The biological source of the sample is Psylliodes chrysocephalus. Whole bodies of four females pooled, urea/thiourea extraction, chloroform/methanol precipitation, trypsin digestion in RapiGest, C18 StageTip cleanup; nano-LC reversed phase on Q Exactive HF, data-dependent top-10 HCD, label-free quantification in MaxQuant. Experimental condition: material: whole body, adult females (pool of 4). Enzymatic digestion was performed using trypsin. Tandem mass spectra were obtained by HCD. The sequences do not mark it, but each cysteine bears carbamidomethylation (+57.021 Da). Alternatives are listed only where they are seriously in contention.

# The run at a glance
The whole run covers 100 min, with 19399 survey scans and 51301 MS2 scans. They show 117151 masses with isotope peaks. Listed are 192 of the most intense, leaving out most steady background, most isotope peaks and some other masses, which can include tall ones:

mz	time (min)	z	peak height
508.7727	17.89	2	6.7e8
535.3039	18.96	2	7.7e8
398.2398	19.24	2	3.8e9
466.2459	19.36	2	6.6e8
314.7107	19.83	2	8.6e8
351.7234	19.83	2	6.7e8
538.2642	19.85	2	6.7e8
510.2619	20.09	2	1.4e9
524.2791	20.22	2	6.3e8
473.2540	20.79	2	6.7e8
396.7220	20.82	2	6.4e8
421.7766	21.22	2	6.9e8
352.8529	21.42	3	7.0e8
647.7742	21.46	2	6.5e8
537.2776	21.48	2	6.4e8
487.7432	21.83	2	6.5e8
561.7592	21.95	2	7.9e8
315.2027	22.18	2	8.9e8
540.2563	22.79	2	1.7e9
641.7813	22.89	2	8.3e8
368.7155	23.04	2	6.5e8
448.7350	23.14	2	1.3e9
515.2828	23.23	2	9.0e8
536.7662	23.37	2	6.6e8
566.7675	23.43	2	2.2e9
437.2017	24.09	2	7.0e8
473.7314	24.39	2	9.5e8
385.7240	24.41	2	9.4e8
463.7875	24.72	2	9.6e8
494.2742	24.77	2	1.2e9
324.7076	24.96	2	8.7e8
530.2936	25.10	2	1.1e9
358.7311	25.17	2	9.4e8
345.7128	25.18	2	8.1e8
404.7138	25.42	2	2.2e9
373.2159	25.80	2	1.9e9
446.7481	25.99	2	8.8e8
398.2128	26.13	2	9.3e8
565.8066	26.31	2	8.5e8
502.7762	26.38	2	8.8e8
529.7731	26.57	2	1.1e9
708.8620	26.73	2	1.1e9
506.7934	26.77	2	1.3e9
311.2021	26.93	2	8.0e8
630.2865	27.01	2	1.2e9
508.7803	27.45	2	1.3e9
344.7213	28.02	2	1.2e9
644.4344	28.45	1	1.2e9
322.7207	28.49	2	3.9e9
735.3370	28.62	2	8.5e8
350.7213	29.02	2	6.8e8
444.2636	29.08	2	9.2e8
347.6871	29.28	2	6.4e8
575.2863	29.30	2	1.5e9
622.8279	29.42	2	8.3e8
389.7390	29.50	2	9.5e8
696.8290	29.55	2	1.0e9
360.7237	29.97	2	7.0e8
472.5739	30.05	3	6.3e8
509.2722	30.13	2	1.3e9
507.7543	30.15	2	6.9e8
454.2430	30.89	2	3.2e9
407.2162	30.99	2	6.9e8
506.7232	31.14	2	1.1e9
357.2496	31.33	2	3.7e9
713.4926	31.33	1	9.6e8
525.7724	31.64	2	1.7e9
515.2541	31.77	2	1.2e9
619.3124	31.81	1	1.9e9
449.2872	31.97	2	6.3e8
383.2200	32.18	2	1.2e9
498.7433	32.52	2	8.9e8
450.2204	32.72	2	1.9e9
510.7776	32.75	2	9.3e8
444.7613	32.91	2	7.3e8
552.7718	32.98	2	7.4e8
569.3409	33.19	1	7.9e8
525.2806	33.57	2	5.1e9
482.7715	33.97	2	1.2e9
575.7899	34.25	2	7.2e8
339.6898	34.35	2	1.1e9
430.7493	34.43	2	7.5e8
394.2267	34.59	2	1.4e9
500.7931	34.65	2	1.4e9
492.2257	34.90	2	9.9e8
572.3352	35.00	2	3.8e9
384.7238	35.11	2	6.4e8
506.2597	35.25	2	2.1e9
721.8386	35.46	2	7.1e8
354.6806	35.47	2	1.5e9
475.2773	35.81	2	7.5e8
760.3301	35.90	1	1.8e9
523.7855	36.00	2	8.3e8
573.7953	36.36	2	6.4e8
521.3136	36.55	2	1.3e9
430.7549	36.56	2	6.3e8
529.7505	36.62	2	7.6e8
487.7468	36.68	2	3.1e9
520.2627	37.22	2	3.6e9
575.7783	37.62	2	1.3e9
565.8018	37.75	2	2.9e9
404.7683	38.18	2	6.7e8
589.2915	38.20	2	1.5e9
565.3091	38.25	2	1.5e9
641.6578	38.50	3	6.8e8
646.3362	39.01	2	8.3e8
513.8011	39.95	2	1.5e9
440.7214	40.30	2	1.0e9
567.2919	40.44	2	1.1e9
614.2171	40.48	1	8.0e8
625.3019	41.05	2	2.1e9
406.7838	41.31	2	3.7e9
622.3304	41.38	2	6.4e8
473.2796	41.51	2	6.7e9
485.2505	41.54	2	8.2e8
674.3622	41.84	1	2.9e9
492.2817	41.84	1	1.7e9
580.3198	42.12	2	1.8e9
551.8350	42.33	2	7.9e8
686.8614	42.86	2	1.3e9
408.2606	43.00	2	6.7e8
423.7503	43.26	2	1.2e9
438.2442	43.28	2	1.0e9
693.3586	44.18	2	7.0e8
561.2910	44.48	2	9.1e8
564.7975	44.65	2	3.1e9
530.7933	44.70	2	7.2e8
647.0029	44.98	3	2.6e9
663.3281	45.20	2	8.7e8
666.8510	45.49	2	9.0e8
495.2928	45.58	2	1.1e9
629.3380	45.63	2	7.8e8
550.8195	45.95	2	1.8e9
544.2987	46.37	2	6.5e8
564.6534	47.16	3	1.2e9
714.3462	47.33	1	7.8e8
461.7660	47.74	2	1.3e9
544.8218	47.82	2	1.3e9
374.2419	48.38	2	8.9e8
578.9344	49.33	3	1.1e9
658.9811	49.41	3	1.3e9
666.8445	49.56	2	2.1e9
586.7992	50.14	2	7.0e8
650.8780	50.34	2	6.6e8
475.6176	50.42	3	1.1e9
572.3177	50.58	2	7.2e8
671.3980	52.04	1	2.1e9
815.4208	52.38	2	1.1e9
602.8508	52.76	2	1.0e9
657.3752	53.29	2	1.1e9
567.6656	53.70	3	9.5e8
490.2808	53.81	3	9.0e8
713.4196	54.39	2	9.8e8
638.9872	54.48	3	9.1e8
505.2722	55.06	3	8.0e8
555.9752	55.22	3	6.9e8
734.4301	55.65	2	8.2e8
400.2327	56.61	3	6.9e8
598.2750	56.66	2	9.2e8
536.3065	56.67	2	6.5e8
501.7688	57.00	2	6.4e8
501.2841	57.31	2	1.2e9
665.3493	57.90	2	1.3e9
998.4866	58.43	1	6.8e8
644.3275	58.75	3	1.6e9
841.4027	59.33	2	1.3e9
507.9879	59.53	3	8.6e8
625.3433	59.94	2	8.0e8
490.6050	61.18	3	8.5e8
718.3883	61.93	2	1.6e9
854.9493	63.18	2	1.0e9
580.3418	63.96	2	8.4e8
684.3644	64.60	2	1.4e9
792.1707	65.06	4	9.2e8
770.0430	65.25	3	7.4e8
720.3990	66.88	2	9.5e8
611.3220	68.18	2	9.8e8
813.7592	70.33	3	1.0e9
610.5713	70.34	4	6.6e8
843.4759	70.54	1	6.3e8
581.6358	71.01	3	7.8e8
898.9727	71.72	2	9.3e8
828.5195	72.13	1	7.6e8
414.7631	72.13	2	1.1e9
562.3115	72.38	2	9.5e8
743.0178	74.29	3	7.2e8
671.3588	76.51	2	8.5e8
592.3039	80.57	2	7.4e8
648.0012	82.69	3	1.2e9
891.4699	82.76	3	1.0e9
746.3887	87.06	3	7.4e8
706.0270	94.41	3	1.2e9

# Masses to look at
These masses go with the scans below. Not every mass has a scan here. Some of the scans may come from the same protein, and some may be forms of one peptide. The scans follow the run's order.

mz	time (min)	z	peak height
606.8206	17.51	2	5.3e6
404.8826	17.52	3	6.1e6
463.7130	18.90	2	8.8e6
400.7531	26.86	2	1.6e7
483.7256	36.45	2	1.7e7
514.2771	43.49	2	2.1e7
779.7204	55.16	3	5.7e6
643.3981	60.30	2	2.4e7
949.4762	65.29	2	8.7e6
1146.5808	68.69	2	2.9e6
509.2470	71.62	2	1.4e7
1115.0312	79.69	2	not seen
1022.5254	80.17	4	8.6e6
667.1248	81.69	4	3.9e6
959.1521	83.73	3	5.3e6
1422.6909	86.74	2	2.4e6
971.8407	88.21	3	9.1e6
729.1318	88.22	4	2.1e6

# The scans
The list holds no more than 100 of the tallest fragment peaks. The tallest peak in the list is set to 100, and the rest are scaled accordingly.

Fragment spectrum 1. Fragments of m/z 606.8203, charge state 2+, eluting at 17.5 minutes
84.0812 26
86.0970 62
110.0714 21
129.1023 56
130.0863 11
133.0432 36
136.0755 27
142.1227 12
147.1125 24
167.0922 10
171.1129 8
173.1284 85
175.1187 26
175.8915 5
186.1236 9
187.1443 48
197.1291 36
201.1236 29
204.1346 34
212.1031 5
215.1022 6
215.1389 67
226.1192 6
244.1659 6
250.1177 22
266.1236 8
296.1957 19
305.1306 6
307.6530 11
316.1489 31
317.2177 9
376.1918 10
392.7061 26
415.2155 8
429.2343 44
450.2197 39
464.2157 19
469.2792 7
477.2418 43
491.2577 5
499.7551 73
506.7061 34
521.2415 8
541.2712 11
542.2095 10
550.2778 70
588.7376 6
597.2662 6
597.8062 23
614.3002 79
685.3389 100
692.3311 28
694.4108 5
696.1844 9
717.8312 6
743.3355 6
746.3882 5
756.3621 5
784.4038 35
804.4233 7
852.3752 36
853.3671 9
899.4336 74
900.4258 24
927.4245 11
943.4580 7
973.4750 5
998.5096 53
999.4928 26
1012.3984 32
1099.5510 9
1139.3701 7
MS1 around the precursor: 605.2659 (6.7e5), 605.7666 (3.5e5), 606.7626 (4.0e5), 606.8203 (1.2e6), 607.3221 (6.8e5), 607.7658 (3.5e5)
Leading candidate: ITVDVAHTSNR - very high
Source protein: Uncharacterized protein (PSYICH_LOCUS4384, A0A9P0CR35)
What each peak is: 86.0970 [imm L/I], 110.0714 [imm H], 171.1129 [internal VA], 173.1284 [internal TV-CO], 175.1187 [y1], 187.1443 [a2], 197.1291 [b2-H2O], 201.1236 [internal TV], 215.1022 [internal VD], 215.1389 [b2], 296.1957 [b3-H2O], 307.6530 [y5++], 316.1489 [internal TVD], 376.1918 [y3], 392.7061 [y7++], 415.2155 [internal TVDV], 429.2343 [b4], 450.2197 [y8++], 477.2418 [y4], 499.7551 [y9++], 541.2712 [y10-H2O++], 550.2778 [y10++], 614.3002 [y5], 685.3389 [y6], 784.4038 [y7], 899.4336 [y8], 998.5096 [y9], 1099.5510 [y10]

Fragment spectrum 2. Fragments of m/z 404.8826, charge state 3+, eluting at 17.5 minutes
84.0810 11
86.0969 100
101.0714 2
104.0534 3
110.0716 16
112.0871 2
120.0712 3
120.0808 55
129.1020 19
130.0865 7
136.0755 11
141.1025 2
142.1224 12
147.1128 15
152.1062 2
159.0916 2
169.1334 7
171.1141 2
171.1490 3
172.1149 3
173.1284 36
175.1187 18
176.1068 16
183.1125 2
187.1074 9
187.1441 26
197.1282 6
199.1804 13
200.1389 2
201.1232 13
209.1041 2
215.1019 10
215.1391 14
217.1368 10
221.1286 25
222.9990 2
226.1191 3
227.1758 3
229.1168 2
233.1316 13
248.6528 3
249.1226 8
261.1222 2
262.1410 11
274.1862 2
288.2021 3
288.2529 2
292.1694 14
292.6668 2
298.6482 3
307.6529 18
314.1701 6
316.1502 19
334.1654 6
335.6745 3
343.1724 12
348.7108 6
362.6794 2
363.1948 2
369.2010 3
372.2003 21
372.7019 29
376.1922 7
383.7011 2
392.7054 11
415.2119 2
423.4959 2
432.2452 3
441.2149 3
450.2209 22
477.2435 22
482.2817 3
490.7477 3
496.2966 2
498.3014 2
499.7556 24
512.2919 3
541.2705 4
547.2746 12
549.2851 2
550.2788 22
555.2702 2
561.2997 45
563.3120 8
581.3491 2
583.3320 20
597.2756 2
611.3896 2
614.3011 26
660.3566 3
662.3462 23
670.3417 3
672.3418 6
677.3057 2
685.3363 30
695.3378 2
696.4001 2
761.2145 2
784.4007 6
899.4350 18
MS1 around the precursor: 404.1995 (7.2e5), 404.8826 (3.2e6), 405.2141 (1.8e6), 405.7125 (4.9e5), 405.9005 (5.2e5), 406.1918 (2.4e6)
The same neutral mass as scan 1, at another charge and at about the same time. Recurring here: scan 1's y5++, y6, y7, y7++, y8, y8++, y9++ and y10++.
Leading candidate: ITVDVAHTSNR - very high
Source protein: Uncharacterized protein (PSYICH_LOCUS4384, A0A9P0CR35)
What each peak is: 86.0969 [imm L/I], 110.0716 [imm H], 112.0871 [imm R-NH3], 171.1141 [internal VA], 173.1284 [internal TV-CO], 175.1187 [y1], 183.1125 [internal TV-H2O], 187.1074 [internal VD-CO], 187.1441 [a2], 197.1282 [b2-H2O], 201.1232 [internal TV], 209.1041 [internal AH], 215.1019 [internal VD], 215.1391 [b2], 298.6482 [y5-H2O++], 307.6529 [y5++], 314.1701 [internal VDV], 316.1502 [internal TVD], 334.1654 [y6-H2O++], 343.1724 [y6++], 376.1922 [y3], 383.7011 [y7-H2O++], 392.7054 [y7++], 441.2149 [y8-H2O++], 450.2209 [y8++], 477.2435 [y4], 490.7477 [y9-H2O++], 499.7556 [y9++], 541.2705 [y10-H2O++], 550.2788 [y10++], 597.2756 [y5-NH3], 614.3011 [y5], 685.3363 [y6], 784.4007 [y7], 899.4350 [y8]

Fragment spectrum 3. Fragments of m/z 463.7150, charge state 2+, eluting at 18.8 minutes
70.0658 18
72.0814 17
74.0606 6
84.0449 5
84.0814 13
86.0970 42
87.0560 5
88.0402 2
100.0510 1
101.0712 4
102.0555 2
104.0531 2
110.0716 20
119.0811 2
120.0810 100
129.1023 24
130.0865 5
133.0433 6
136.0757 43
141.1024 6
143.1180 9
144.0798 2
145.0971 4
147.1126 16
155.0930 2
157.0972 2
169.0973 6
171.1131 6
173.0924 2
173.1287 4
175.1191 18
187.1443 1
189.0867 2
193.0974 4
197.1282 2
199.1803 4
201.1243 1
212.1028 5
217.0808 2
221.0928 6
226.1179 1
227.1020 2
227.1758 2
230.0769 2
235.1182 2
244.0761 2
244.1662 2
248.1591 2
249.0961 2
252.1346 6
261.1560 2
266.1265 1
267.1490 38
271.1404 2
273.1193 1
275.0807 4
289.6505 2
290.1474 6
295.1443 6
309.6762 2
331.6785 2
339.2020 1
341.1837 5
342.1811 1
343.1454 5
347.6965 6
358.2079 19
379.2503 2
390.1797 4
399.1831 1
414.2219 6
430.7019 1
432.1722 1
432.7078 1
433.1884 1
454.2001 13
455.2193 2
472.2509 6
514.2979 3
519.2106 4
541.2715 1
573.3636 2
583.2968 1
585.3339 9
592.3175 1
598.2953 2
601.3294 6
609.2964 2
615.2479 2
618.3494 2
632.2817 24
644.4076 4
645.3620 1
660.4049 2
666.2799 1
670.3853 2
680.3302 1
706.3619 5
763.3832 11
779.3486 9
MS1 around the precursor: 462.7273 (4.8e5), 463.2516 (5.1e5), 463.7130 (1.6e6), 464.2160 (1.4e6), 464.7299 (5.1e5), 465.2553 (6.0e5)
Leading candidate: FFCNPNK - very high
Source protein: Uncharacterized protein (PSYICH_LOCUS4384, A0A9P0CR35)
What each peak is: 70.0658 [imm P], 84.0814 [imm K-NH3], 87.0560 [imm N], 120.0810 [imm F], 129.1023 [y1-H2O], 130.0865 [y1-NH3], 133.0433 [imm C(cam)], 147.1126 [y1], 261.1560 [y2], 267.1490 [a2], 295.1443 [b2], 341.1837 [y3-NH3], 358.2079 [y3], 390.1797 [y6++], 472.2509 [y4], 632.2817 [y5], 779.3486 [y6]

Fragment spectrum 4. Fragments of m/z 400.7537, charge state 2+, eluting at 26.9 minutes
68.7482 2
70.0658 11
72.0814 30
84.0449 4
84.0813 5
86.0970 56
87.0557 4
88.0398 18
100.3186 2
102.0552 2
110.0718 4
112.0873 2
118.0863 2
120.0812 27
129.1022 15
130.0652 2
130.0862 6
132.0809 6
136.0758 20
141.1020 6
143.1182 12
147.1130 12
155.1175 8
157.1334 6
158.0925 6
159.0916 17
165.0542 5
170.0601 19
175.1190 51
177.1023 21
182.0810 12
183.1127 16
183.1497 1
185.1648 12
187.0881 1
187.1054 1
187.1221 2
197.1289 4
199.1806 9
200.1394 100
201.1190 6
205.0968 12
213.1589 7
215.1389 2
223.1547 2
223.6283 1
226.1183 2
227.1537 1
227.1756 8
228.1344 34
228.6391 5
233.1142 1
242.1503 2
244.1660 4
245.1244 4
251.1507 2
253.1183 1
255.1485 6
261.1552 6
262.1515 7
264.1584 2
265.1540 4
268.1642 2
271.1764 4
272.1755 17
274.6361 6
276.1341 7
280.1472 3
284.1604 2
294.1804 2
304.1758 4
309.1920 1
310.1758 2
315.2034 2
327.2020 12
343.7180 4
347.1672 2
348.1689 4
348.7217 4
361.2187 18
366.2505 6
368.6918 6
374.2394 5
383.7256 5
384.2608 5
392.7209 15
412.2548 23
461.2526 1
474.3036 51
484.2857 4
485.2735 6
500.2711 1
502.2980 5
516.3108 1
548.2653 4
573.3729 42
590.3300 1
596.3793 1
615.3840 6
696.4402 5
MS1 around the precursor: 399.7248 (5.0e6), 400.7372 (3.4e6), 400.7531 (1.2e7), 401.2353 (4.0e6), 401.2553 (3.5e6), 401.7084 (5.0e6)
Leading candidate: NLVLVSR - very high
Source protein: Uncharacterized protein (PSYICH_LOCUS4384, A0A9P0CR35)
What each peak is: 72.0814 [imm V], 86.0970 [imm L/I], 87.0557 [a1], 112.0873 [imm R-NH3], 158.0925 [y1-NH3], 175.1190 [y1], 185.1648 [internal LV-CO], 200.1394 [a2], 213.1589 [internal LV], 228.1344 [b2], 245.1244 [y2-NH3], 262.1515 [y2], 309.1920 [b3-H2O], 310.1758 [b3-NH3], 327.2020 [b3], 361.2187 [y3], 474.3036 [y4], 573.3729 [y5]

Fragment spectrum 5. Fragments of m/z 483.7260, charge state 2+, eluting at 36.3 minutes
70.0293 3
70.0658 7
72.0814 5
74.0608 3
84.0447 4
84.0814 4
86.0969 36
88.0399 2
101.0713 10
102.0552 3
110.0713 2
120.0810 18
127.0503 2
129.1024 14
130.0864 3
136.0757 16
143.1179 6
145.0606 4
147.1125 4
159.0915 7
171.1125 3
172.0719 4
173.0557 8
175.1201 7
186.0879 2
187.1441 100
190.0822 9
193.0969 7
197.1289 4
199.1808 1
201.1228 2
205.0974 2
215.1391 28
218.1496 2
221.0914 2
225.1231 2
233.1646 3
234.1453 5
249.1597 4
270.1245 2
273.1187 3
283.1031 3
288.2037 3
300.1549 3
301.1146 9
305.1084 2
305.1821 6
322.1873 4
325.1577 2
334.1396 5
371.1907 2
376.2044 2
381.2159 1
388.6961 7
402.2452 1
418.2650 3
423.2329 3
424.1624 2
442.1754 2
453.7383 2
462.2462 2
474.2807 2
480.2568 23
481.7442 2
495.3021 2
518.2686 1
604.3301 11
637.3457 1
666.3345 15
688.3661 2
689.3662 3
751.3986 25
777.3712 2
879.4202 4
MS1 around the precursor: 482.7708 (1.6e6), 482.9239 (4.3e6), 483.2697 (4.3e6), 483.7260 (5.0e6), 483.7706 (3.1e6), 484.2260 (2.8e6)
Leading candidate: N[+0.9840]GQWGTFR - high
Source protein: Uncharacterized protein (PSYICH_LOCUS4384, A0A9P0CR35)
What each peak is: 74.0608 [imm T], 84.0447 [imm Q-NH3], 88.0399 [a1], 101.0713 [imm Q], 120.0810 [imm F], 145.0606 [a2], 159.0915 [imm W], 173.0557 [b2], 175.1201 [y1], 273.1187 [a3], 283.1031 [b3-H2O], 301.1146 [b3], 322.1873 [y2], 325.1577 [y5-NH3++], 388.6961 [y6-H2O++], 423.2329 [y3], 462.2462 [y4-H2O], 480.2568 [y4], 666.3345 [y5], 777.3712 [y6-NH3]

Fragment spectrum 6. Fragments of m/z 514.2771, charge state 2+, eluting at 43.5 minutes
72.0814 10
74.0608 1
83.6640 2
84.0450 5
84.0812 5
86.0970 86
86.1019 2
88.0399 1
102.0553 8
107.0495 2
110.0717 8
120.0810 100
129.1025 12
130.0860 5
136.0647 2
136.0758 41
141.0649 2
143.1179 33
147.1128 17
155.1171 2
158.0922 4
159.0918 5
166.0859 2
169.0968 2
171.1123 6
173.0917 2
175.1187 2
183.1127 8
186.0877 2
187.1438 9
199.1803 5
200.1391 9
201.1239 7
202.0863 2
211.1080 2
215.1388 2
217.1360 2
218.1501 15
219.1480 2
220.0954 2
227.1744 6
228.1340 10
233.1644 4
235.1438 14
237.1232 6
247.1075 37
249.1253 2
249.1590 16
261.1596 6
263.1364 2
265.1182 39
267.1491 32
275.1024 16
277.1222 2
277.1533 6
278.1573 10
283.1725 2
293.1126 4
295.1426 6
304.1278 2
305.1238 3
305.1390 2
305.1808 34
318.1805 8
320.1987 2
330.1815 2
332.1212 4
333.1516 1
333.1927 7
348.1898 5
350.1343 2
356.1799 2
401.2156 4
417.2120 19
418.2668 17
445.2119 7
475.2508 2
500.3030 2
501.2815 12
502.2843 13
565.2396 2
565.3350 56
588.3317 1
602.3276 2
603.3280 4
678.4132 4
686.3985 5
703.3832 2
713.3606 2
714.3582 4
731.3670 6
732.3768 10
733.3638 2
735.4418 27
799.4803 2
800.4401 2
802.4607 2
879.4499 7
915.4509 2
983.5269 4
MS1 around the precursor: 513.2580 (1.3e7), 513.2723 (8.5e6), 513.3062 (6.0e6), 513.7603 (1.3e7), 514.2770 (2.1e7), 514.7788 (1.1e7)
Leading candidate: EYGIFLSAK - very high
Source protein: Uncharacterized protein (PSYICH_LOCUS4384, A0A9P0CR35)
What each peak is: 84.0450 [imm E-H2O], 84.0812 [imm K-NH3], 86.0970 [imm L/I], 102.0553 [a1], 120.0810 [imm F], 129.1025 [y1-H2O], 130.0860 [y1-NH3], 136.0758 [imm Y], 143.1179 [internal GI-CO], 147.1128 [y1], 171.1123 [internal GI], 200.1391 [y2-H2O], 201.1239 [y2-NH3], 218.1501 [y2], 233.1644 [internal IF-CO], 261.1596 [internal IF], 265.1182 [a2], 275.1024 [b2-H2O], 283.1725 [y5++], 293.1126 [b2], 305.1808 [y3], 318.1805 [internal GIF], 330.1815 [internal FLS-H2O], 332.1212 [b3-H2O], 348.1898 [internal FLS], 350.1343 [b3], 418.2668 [y4], 445.2119 [b4-H2O], 565.3350 [y5], 678.4132 [y6], 735.4418 [y7]

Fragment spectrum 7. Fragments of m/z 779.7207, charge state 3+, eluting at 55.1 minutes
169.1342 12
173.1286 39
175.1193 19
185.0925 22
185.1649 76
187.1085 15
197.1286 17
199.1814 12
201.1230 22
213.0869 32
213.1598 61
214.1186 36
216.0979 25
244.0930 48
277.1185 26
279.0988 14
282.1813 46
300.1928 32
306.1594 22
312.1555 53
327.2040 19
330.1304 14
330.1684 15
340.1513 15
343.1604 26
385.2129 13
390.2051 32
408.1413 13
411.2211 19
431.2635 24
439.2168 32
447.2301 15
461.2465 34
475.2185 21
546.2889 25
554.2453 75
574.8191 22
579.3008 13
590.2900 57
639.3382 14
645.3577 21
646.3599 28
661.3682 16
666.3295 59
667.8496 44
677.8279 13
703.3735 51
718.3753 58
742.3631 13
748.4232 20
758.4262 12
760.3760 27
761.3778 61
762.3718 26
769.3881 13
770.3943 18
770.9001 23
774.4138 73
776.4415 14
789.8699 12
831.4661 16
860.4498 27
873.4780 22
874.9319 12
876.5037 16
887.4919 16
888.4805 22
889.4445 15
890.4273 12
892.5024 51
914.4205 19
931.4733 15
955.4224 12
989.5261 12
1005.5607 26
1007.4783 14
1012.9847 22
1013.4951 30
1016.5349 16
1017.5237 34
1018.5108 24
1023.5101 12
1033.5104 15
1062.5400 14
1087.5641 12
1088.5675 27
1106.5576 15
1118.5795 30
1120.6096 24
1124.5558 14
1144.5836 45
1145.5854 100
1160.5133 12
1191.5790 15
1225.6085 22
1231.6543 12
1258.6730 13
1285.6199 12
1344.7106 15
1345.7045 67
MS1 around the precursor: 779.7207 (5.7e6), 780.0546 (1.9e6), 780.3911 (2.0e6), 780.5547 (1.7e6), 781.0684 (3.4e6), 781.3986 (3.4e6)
Leading candidate: DPVYIVAHSYGTCVALEATNR picked at isotope +1 - very high
Source protein: Uncharacterized protein (PSYICH_LOCUS4384, A0A9P0CR35)
What each peak is: 175.1193 [y1], 185.0925 [a2], 213.0869 [b2], 312.1555 [b3], 390.2051 [y3], 461.2465 [y4], 475.2185 [b4], 590.2900 [y5], 677.8279 [y12++], 703.3735 [y6], 774.4138 [y7], 789.8699 [y14++], 873.4780 [y8], 931.4733 [y17++], 1033.5104 [y9], 1062.5400 [y19++], 1191.5790 [y11], 1285.6199 [b12-H2O]

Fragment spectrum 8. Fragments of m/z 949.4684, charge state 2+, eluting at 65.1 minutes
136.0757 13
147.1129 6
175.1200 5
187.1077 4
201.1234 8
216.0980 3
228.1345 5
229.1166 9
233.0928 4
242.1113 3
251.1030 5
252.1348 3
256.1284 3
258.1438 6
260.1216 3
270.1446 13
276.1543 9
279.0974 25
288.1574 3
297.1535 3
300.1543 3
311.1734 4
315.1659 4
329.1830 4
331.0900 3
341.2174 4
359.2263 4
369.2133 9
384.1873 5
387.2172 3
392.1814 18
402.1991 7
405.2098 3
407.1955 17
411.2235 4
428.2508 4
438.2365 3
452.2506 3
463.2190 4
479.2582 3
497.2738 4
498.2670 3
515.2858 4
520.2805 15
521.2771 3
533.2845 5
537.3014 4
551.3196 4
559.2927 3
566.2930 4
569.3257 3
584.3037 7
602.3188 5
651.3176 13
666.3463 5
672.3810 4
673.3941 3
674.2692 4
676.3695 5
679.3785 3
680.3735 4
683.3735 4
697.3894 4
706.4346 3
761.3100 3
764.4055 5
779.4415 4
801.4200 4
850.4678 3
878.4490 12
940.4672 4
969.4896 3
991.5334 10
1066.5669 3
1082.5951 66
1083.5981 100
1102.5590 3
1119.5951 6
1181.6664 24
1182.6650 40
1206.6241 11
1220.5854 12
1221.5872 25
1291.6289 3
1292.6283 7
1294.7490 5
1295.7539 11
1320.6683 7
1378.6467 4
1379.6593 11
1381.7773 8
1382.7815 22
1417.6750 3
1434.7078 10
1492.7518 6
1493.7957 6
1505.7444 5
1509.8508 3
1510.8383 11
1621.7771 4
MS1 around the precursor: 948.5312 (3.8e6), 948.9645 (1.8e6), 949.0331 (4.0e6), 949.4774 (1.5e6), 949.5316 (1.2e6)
Leading candidate: YDLANNSQLNLMLMEK picked at isotope +1 - very high
Source protein: Uncharacterized protein (PSYICH_LOCUS4384, A0A9P0CR35)
What each peak is: 136.0757 [imm Y], 147.1129 [y1], 251.1030 [a2], 258.1438 [y2-H2O], 276.1543 [y2], 279.0974 [b2], 300.1543 [internal DLA], 311.1734 [internal SQL-H2O], 329.1830 [internal SQL], 341.2174 [internal LNL], 392.1814 [b3], 407.1955 [y3], 463.2190 [b4], 520.2805 [y4], 651.3176 [y5], 761.3100 [b7-NH3], 764.4055 [y6], 878.4490 [y7], 991.5334 [y8], 1102.5590 [y9-NH3], 1119.5951 [y9], 1206.6241 [y10], 1320.6683 [y11], 1417.6750 [y12-NH3], 1434.7078 [y12], 1505.7444 [y13], 1621.7771 [b14]

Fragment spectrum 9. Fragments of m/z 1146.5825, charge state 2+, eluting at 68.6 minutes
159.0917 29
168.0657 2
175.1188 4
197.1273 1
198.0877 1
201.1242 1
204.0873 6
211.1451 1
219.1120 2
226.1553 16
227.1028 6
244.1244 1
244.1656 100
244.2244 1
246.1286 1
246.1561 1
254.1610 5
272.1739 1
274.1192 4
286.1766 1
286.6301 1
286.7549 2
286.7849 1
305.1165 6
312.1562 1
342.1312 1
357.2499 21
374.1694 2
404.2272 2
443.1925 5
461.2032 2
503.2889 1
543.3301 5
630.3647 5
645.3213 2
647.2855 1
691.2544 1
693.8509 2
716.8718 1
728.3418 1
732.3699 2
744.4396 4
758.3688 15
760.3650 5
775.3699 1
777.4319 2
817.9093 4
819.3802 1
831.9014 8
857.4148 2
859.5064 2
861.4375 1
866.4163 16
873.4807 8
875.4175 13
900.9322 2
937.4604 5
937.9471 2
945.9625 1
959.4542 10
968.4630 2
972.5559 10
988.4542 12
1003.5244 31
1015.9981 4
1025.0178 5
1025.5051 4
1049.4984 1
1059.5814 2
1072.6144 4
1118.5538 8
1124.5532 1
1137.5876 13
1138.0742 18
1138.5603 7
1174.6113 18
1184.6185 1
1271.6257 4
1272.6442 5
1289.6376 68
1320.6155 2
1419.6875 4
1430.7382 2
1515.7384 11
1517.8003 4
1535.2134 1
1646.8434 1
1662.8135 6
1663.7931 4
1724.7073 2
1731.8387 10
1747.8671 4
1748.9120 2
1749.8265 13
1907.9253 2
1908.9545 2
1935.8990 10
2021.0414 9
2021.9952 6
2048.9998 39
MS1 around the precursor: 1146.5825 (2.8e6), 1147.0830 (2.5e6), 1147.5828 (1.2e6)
Leading candidate: RPLTYIEVSDDPEFSWLPK - very high
Source protein: Uncharacterized protein (PSYICH_LOCUS4384, A0A9P0CR35)
What each peak is: 159.0917 [imm W], 211.1451 [internal PL], 226.1553 [y2-H2O], 227.1028 [internal PE], 244.1656 [y2], 254.1610 [b2], 274.1192 [internal SW], 342.1312 [internal DPE], 357.2499 [y3], 374.1694 [internal PEF], 461.2032 [internal PEFS], 543.3301 [y4], 630.3647 [y5], 645.3213 [b11++], 647.2855 [internal PEFSW], 693.8509 [b12++], 744.4396 [b6], 758.3688 [b13++], 760.3650 [internal PEFSWL], 777.4319 [y6], 831.9014 [b14++], 866.4163 [b15-H2O++], 873.4807 [b7], 875.4175 [b15++], 959.4542 [b16-H2O++], 968.4630 [b16++], 972.5559 [b8], 1003.5244 [y8], 1015.9981 [b17-H2O++], 1025.0178 [b17++], 1059.5814 [b9], 1118.5538 [y9], 1137.5876 [prec-H2O++], 1138.0742 [prec-NH3++], 1174.6113 [b10], 1271.6257 [b11-H2O], 1289.6376 [b11], 1320.6155 [y11], 1419.6875 [y12], 1515.7384 [b13], 1662.8135 [b14], 1731.8387 [b15-H2O], 1749.8265 [b15], 1907.9253 [y16-H2O], 1935.8990 [b16], 2021.9952 [y17-NH3], 2048.9998 [b17]

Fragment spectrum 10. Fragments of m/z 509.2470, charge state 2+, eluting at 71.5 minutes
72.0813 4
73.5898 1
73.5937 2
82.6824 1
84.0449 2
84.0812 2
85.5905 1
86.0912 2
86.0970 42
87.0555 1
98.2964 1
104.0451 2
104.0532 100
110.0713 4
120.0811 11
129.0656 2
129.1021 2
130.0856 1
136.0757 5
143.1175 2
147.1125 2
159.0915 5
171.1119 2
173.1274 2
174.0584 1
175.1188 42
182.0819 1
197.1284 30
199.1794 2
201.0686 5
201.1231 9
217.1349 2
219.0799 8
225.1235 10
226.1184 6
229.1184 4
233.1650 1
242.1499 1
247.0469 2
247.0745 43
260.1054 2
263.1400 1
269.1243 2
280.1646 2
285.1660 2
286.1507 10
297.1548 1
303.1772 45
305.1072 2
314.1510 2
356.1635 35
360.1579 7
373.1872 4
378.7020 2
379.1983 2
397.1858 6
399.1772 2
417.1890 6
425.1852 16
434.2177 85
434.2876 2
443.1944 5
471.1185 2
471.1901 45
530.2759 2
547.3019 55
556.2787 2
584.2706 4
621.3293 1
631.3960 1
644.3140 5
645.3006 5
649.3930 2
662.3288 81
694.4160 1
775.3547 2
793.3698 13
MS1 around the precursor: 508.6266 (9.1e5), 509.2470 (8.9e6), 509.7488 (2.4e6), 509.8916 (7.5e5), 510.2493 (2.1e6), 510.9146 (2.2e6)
Leading candidate: [-17.0265]-QLMDLMQR - very high
Source protein: Uncharacterized protein (PSYICH_LOCUS4384, A0A9P0CR35)
What each peak is: 84.0449 [a1], 86.0970 [imm L/I], 104.0532 [imm M], 175.1188 [y1], 197.1284 [a2], 201.1231 [internal DL-CO], 219.0799 [internal MD-CO], 225.1235 [b2], 229.1184 [internal DL], 247.0745 [internal MD], 260.1054 [internal MQ], 285.1660 [y2-H2O], 286.1507 [y2-NH3], 303.1772 [y2], 356.1635 [b3], 360.1579 [internal LMD], 373.1872 [internal LMQ], 397.1858 [y6++], 417.1890 [y3-NH3], 434.2177 [y3], 443.1944 [a4], 471.1901 [b4], 530.2759 [y4-NH3], 547.3019 [y4], 556.2787 [a5], 584.2706 [b5], 644.3140 [y5-H2O], 645.3006 [y5-NH3], 662.3288 [y5], 775.3547 [y6-H2O], 793.3698 [y6]

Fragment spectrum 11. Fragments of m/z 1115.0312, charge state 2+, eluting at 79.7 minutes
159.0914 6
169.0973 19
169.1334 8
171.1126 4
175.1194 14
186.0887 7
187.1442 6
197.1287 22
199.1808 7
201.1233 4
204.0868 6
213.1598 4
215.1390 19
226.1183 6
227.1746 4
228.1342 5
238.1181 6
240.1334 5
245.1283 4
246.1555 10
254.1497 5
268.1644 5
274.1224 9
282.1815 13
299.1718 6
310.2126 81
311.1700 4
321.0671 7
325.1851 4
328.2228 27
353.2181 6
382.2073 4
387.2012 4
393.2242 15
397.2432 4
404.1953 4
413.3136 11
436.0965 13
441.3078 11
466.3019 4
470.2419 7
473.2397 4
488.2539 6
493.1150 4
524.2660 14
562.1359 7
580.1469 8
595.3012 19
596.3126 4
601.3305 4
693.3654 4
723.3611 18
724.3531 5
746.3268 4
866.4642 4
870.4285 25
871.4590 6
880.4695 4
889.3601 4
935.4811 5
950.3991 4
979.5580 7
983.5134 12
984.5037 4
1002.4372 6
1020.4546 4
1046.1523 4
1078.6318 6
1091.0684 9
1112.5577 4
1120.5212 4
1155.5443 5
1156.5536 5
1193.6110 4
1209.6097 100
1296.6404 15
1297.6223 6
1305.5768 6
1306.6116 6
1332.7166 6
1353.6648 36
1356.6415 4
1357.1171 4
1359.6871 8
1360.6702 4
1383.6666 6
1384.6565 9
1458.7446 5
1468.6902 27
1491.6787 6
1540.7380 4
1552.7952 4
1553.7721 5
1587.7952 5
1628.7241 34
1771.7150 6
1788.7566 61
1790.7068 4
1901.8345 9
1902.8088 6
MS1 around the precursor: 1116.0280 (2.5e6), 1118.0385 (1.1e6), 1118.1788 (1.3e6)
Leading candidate: ITLICCDGSPELFQAMFAR - very high
Source protein: Uncharacterized protein (PSYICH_LOCUS4384, A0A9P0CR35)
What each peak is: 175.1194 [y1], 187.1442 [a2], 197.1287 [b2-H2O], 199.1808 [internal LI-CO], 215.1390 [b2], 227.1746 [internal LI], 246.1555 [y2], 274.1224 [internal IC], 310.2126 [b3-H2O], 321.0671 [internal CC], 328.2228 [b3], 393.2242 [y3], 413.3136 [a4], 436.0965 [internal CCD], 441.3078 [b4], 488.2539 [internal TLIC], 493.1150 [internal CCDG], 524.2660 [y4], 595.3012 [y5], 723.3611 [y6], 870.4285 [y7], 983.5134 [y8], 1002.4372 [b9-H2O], 1020.4546 [b9], 1112.5577 [y9], 1209.6097 [y10], 1296.6404 [y11], 1353.6648 [y12], 1468.6902 [y13], 1628.7241 [y14], 1771.7150 [y15-NH3], 1788.7566 [y15], 1901.8345 [y16]

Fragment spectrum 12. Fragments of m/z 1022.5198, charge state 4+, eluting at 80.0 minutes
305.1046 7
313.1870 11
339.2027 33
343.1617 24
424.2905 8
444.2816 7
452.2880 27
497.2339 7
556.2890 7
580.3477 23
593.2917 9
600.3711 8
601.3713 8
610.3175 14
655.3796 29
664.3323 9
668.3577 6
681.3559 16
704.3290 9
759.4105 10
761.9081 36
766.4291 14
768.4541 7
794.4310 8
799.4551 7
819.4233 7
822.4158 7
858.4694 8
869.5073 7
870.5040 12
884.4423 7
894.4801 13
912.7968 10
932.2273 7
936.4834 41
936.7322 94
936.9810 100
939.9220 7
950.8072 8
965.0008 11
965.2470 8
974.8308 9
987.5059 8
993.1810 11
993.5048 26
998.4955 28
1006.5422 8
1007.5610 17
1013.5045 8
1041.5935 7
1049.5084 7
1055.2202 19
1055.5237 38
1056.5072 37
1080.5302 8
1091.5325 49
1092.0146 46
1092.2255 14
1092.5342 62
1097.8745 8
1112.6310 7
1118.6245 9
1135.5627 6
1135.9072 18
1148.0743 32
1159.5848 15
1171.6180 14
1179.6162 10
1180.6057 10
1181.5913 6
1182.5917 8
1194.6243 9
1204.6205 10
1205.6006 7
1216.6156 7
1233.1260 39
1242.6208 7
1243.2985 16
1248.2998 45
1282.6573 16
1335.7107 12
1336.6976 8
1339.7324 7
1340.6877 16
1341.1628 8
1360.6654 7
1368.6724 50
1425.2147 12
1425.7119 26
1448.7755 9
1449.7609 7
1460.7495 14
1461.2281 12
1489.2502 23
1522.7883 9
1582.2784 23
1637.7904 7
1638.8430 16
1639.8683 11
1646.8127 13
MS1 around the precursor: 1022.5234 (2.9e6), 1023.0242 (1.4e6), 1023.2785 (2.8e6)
Leading candidate: DNLPGLAIQ[+0.9840]WGAIGDVGLLADTQEDHRELEVGGTLQQR picked at isotope +1 - moderate; else DNLPGLAIQWGAIGDVGLLADTQEDHRELEVGGTLQQR picked at isotope +2 - very low
The extra dalton could be deamidation or an isotope peak.
Source protein: Uncharacterized protein (PSYICH_LOCUS4384, A0A9P0CR35)
What each peak is under the best match: 339.2027 [internal PGLA], 343.1617 [b3], 452.2880 [internal PGLAI], 497.2339 [b5], 593.2917 [b6-NH3], 610.3175 [b6], 664.3323 [b7-NH3], 681.3559 [b7], 704.3290 [y18+++], 759.4105 [y7], 761.9081 [y13++], 794.4310 [b8], 819.4233 [y14++], 822.4158 [y22+++], 858.4694 [y8], 912.7968 [y25+++], 936.7322 [y35++++], 936.9810 [y35++++ iso1], 965.0008 [y36++++], 965.2470 [y36++++ iso1], 987.5059 [y9], 993.1810 [y28+++], 993.5048 [y37++++], 998.4955 [y17++], 1091.5325 [y19++], 1092.5342 [b10-NH3], 1135.9072 [y31+++], 1148.0743 [y20++], 1159.5848 [y32+++], 1181.5913 [b34+++], 1204.6205 [y21++], 1233.1260 [y22++], 1282.6573 [y23++], 1368.6724 [y25++], 1425.2147 [y26++], 1425.7119 [y26++ iso1], 1460.7495 [y27++], 1489.2502 [y28++], 1522.7883 [y13], 1582.2784 [y29++], 1637.7904 [y30-H2O++], 1646.8127 [y30++]

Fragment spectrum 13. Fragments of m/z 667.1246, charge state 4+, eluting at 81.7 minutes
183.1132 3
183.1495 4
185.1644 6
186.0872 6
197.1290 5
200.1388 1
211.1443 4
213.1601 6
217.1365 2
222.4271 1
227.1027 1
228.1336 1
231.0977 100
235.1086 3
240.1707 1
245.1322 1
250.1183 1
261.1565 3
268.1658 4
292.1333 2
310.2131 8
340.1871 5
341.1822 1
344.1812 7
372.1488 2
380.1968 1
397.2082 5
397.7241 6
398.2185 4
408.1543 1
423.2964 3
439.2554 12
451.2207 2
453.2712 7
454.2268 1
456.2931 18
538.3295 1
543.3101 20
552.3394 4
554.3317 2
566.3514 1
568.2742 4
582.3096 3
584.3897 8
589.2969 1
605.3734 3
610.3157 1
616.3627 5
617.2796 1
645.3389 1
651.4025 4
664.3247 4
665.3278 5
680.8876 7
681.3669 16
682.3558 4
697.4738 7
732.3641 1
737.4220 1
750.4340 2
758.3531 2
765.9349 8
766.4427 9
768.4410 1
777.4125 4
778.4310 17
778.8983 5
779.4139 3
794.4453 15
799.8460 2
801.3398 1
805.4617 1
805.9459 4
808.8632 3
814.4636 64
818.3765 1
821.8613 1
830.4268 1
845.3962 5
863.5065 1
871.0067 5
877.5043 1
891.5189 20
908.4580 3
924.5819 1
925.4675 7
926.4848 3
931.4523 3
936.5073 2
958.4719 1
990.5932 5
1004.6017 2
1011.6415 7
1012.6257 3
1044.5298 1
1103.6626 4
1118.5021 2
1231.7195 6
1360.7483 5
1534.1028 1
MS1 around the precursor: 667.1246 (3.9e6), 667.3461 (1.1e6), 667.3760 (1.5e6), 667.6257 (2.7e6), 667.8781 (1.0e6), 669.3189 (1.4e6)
Leading candidate: NADAPVILMIPGIEGYSNILKPLAR - very high
Source protein: Uncharacterized protein (PSYICH_LOCUS4384, A0A9P0CR35)
What each peak is: 186.0872 [b2], 268.1658 [internal APV], 310.2131 [internal PVI], 372.1488 [b4], 397.2082 [internal PGIE], 423.2964 [internal PVIL], 454.2268 [internal PGIEG], 456.2931 [y4], 543.3101 [y15+++], 568.2742 [b6], 584.3897 [y5], 616.3627 [y11++], 664.3247 [b7-NH3], 680.8876 [y12++], 681.3669 [b7], 697.4738 [y6], 737.4220 [y13++], 765.9349 [y14++], 766.4427 [a8], 777.4125 [b8-NH3], 794.4453 [b8], 805.4617 [y15-H2O++], 805.9459 [y15-NH3++], 814.4636 [y15++], 871.0067 [y16++], 908.4580 [b9-NH3], 925.4675 [b9], 1011.6415 [y9], 1231.7195 [y11], 1360.7483 [y12]

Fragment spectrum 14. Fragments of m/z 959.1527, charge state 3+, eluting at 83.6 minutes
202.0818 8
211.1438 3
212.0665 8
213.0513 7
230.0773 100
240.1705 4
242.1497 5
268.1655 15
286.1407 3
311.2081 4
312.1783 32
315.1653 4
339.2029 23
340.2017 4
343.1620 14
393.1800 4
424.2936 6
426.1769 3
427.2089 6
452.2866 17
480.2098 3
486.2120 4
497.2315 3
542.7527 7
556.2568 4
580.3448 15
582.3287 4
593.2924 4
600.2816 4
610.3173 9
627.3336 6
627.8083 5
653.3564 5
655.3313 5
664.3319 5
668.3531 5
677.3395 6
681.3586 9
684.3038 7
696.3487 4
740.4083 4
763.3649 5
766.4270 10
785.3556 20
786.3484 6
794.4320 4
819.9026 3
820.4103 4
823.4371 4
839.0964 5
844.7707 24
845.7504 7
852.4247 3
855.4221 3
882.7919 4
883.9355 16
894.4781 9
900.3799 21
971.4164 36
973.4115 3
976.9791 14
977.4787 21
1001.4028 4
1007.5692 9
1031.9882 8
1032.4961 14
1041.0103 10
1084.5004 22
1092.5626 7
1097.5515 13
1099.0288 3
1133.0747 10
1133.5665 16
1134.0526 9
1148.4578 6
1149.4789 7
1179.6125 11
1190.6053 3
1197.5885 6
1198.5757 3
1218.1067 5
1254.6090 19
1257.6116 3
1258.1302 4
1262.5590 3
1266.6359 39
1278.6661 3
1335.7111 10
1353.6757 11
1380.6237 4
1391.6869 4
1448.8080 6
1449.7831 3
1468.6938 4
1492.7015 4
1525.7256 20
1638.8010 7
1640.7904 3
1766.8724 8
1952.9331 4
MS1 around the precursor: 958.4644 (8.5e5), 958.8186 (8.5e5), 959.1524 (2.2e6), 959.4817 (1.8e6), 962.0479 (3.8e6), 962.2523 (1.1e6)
Leading candidate: DNLPGLAIQWGAIGDVGLLADTQEDHR picked at isotope +1 - very high
Source protein: Uncharacterized protein (PSYICH_LOCUS4384, A0A9P0CR35)
What each peak is: 202.0818 [a2], 211.1438 [internal LP], 212.0665 [b2-H2O], 213.0513 [b2-NH3], 230.0773 [b2], 242.1497 [internal IQ], 268.1655 [internal LPG], 286.1407 [internal IGD], 312.1783 [y2], 315.1653 [a3], 339.2029 [internal PGLA], 343.1620 [b3], 393.1800 [y6++], 427.2089 [y3], 452.2866 [internal PGLAI], 480.2098 [b5-NH3], 486.2120 [y8++], 497.2315 [b5], 542.7527 [y9++], 556.2568 [y4], 580.3448 [internal PGLAIQ], 593.2924 [b6-NH3], 610.3173 [b6], 627.8083 [y11++], 653.3564 [a7], 664.3319 [b7-NH3], 677.3395 [y12++], 681.3586 [b7], 684.3038 [y5], 763.3649 [y14++], 785.3556 [y6], 794.4320 [b8], 819.9026 [y15++], 820.4103 [y15++ iso1], 844.7707 [y24+++], 855.4221 [y16++], 883.9355 [y17++], 900.3799 [y7], 971.4164 [y8], 976.9791 [y18++], 977.4787 [y18++ iso1], 1031.9882 [y19-H2O++], 1032.4961 [y19-NH3++], 1041.0103 [y19++], 1084.5004 [y9], 1097.5515 [y20++], 1133.0747 [y21++], 1133.5665 [y21++ iso1], 1197.5885 [y10], 1218.1067 [y23++], 1254.6090 [y11], 1258.1302 [y24-NH3++], 1266.6359 [y24++], 1353.6757 [y12], 1468.6938 [y13], 1525.7256 [y14], 1638.8010 [y15], 1766.8724 [y17], 1952.9331 [y18]

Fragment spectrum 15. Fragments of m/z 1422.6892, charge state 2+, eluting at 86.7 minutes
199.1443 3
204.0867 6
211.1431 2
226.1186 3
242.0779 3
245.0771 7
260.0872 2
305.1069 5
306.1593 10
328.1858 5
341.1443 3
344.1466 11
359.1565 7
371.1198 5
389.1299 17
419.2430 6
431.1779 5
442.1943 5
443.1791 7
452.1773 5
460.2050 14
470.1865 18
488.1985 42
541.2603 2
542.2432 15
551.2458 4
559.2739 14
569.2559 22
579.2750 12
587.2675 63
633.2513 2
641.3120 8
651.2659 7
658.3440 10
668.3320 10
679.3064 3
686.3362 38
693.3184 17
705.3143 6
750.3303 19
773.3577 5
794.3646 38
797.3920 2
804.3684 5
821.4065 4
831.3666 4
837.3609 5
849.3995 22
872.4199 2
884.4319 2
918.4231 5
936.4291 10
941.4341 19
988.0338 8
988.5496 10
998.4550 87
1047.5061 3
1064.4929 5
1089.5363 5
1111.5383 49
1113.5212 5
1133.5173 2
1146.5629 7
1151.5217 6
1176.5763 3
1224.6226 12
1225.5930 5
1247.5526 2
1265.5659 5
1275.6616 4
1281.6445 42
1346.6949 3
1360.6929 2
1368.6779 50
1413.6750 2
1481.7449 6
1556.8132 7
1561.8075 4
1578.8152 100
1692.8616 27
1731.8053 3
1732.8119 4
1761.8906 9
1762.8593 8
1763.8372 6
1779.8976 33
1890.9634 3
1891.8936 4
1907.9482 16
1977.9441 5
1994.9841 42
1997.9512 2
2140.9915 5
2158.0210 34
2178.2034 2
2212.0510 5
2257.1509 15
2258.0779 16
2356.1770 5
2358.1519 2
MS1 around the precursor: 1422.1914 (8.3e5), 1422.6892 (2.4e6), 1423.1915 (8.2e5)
Leading candidate: GSDEVVVYSQSNPISGLLGFTNCLMR picked at isotope +1 - very high
Source protein: Uncharacterized protein (PSYICH_LOCUS4384, A0A9P0CR35)
What each peak is: 199.1443 [internal VV], 211.1431 [internal PI], 242.0779 [b3-H2O], 245.0771 [internal DE], 260.0872 [b3], 306.1593 [y2], 328.1858 [internal EVV], 344.1466 [internal DEV], 371.1198 [b4-H2O], 389.1299 [b4], 419.2430 [y3], 431.1779 [internal SDEV], 460.2050 [a5], 470.1865 [b5-H2O], 488.1985 [b5], 559.2739 [a6], 569.2559 [b6-H2O], 579.2750 [y4], 587.2675 [b6], 658.3440 [a7], 668.3320 [b7-H2O], 686.3362 [b7], 693.3184 [y5], 794.3646 [y6], 821.4065 [a8], 849.3995 [b8], 918.4231 [b9-H2O], 936.4291 [b9], 941.4341 [y7], 998.4550 [y8], 1064.4929 [b10], 1111.5383 [y9], 1133.5173 [b11-H2O], 1151.5217 [b11], 1224.6226 [y10], 1247.5526 [b12-H2O], 1265.5659 [b12], 1281.6445 [y11], 1368.6779 [y12], 1413.6750 [prec-NH3++], 1578.8152 [y14], 1692.8616 [y15], 1761.8906 [y16-H2O], 1762.8593 [y16-NH3], 1779.8976 [y16], 1907.9482 [y17], 1977.9441 [y18-NH3], 1994.9841 [y18], 2356.1770 [y21]

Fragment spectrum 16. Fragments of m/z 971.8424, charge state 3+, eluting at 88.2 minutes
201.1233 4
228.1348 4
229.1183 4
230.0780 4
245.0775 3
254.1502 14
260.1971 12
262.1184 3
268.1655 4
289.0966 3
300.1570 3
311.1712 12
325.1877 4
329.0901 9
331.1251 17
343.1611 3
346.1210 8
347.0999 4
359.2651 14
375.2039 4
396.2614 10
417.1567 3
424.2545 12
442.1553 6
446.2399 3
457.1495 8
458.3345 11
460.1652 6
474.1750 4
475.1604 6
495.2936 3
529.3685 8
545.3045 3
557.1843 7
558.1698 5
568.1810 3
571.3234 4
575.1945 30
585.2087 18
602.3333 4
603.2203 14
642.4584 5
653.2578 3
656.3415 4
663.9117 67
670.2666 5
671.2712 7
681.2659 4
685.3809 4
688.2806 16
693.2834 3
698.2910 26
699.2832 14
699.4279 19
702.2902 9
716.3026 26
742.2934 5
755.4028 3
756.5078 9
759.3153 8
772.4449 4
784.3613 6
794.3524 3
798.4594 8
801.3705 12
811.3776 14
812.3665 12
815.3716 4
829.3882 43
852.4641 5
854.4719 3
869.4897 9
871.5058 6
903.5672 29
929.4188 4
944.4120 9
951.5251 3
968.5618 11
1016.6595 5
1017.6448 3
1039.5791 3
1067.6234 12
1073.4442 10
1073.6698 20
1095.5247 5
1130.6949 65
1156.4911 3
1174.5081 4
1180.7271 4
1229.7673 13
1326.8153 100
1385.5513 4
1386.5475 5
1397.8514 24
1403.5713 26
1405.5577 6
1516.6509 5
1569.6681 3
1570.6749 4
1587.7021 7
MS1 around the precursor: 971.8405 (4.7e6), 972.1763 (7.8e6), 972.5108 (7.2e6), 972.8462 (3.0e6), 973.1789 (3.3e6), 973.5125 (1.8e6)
Leading candidate: EGCQQLIDETNDIAPVGGIFNLAVVLK - very high
Source protein: Uncharacterized protein (PSYICH_LOCUS4384, A0A9P0CR35)
What each peak is: 201.1233 [internal ID-CO], 228.1348 [internal NL], 229.1183 [internal ID], 230.0780 [internal ND], 245.0775 [internal DE], 254.1502 [internal PVG], 260.1971 [y2], 262.1184 [internal FN], 268.1655 [internal APV], 289.0966 [internal CQ], 300.1570 [internal DIA], 311.1712 [internal PVGG], 325.1877 [internal APVG], 329.0901 [b3-H2O], 331.1251 [internal TND], 343.1611 [internal NDI], 346.1210 [internal GCQ], 347.0999 [b3], 359.2651 [y3], 375.2039 [internal IFN], 417.1567 [internal CQQ], 424.2545 [internal PVGGI], 446.2399 [internal FNLA], 457.1495 [b4-H2O], 458.3345 [y4], 460.1652 [internal DETN], 474.1750 [internal GCQQ], 475.1604 [b4], 529.3685 [y5], 571.3234 [internal PVGGIF], 585.2087 [b5-H2O], 603.2203 [b5], 642.4584 [y6], 663.9117 [y13++], 698.2910 [b6-H2O], 699.2832 [b6-NH3], 699.4279 [y14++], 716.3026 [b6], 756.5078 [y7], 811.3776 [b7-H2O], 812.3665 [b7-NH3], 829.3882 [b7], 903.5672 [y8], 944.4120 [b8], 1016.6595 [y9], 1073.4442 [b9], 1073.6698 [y10], 1130.6949 [y11], 1156.4911 [b10-H2O], 1174.5081 [b10], 1229.7673 [y12], 1326.8153 [y13], 1385.5513 [b12-H2O], 1386.5475 [b12-NH3], 1397.8514 [y14], 1403.5713 [b12], 1516.6509 [b13], 1569.6681 [b14-H2O], 1570.6749 [b14-NH3], 1587.7021 [b14]

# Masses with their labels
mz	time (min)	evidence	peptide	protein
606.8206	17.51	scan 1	ITVDVAHTSNR	Uncharacterized protein (A0A9P0CR35)
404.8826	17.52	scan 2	ITVDVAHTSNR	Uncharacterized protein (A0A9P0CR35)
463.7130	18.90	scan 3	FFCNPNK	Uncharacterized protein (A0A9P0CR35)
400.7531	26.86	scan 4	NLVLVSR	Uncharacterized protein (A0A9P0CR35)
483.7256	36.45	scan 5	N[+0.9840]GQWGTFR	Uncharacterized protein (A0A9P0CR35)
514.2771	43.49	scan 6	EYGIFLSAK	Uncharacterized protein (A0A9P0CR35)
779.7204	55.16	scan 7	DPVYIVAHSYGTCVALEATNR picked at isotope +1	Uncharacterized protein (A0A9P0CR35)
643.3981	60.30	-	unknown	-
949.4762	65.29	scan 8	YDLANNSQLNLMLMEK picked at isotope +1	Uncharacterized protein (A0A9P0CR35)
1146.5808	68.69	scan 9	RPLTYIEVSDDPEFSWLPK	Uncharacterized protein (A0A9P0CR35)
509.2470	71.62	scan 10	[-17.0265]-QLMDLMQR	Uncharacterized protein (A0A9P0CR35)
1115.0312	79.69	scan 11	ITLICCDGSPELFQAMFAR	Uncharacterized protein (A0A9P0CR35)
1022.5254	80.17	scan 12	DNLPGLAIQ[+0.9840]WGAIGDVGLLADTQEDHRELEVGGTLQQR picked at isotope +1 (uncertain)	Uncharacterized protein (A0A9P0CR35)
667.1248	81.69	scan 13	NADAPVILMIPGIEGYSNILKPLAR	Uncharacterized protein (A0A9P0CR35)
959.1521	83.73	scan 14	DNLPGLAIQWGAIGDVGLLADTQEDHR picked at isotope +1	Uncharacterized protein (A0A9P0CR35)
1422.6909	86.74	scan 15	GSDEVVVYSQSNPISGLLGFTNCLMR picked at isotope +1	Uncharacterized protein (A0A9P0CR35)
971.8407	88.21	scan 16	EGCQQLIDETNDIAPVGGIFNLAVVLK	Uncharacterized protein (A0A9P0CR35)
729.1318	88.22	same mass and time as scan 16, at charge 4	EGCQQLIDETNDIAPVGGIFNLAVVLK	Uncharacterized protein (A0A9P0CR35)

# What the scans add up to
- Scans 1, 2, 3, 4, 5, 6, 7, 8, 9, 10, 11, 12, 13, 14, 15 and 16: 15 peptides of Uncharacterized protein (PSYICH_LOCUS4384, A0A9P0CR35). These scans cover residues 1213-1231, 1238-1263, 1304-1311, 1378-1388, 1567-1582, 1604-1611, 1667-1673, 1699-1705, 1739-1765, 1840-1877, 1955-1963, 2024-2048, 2087-2107 and 2115-2133 of its 2276 residues.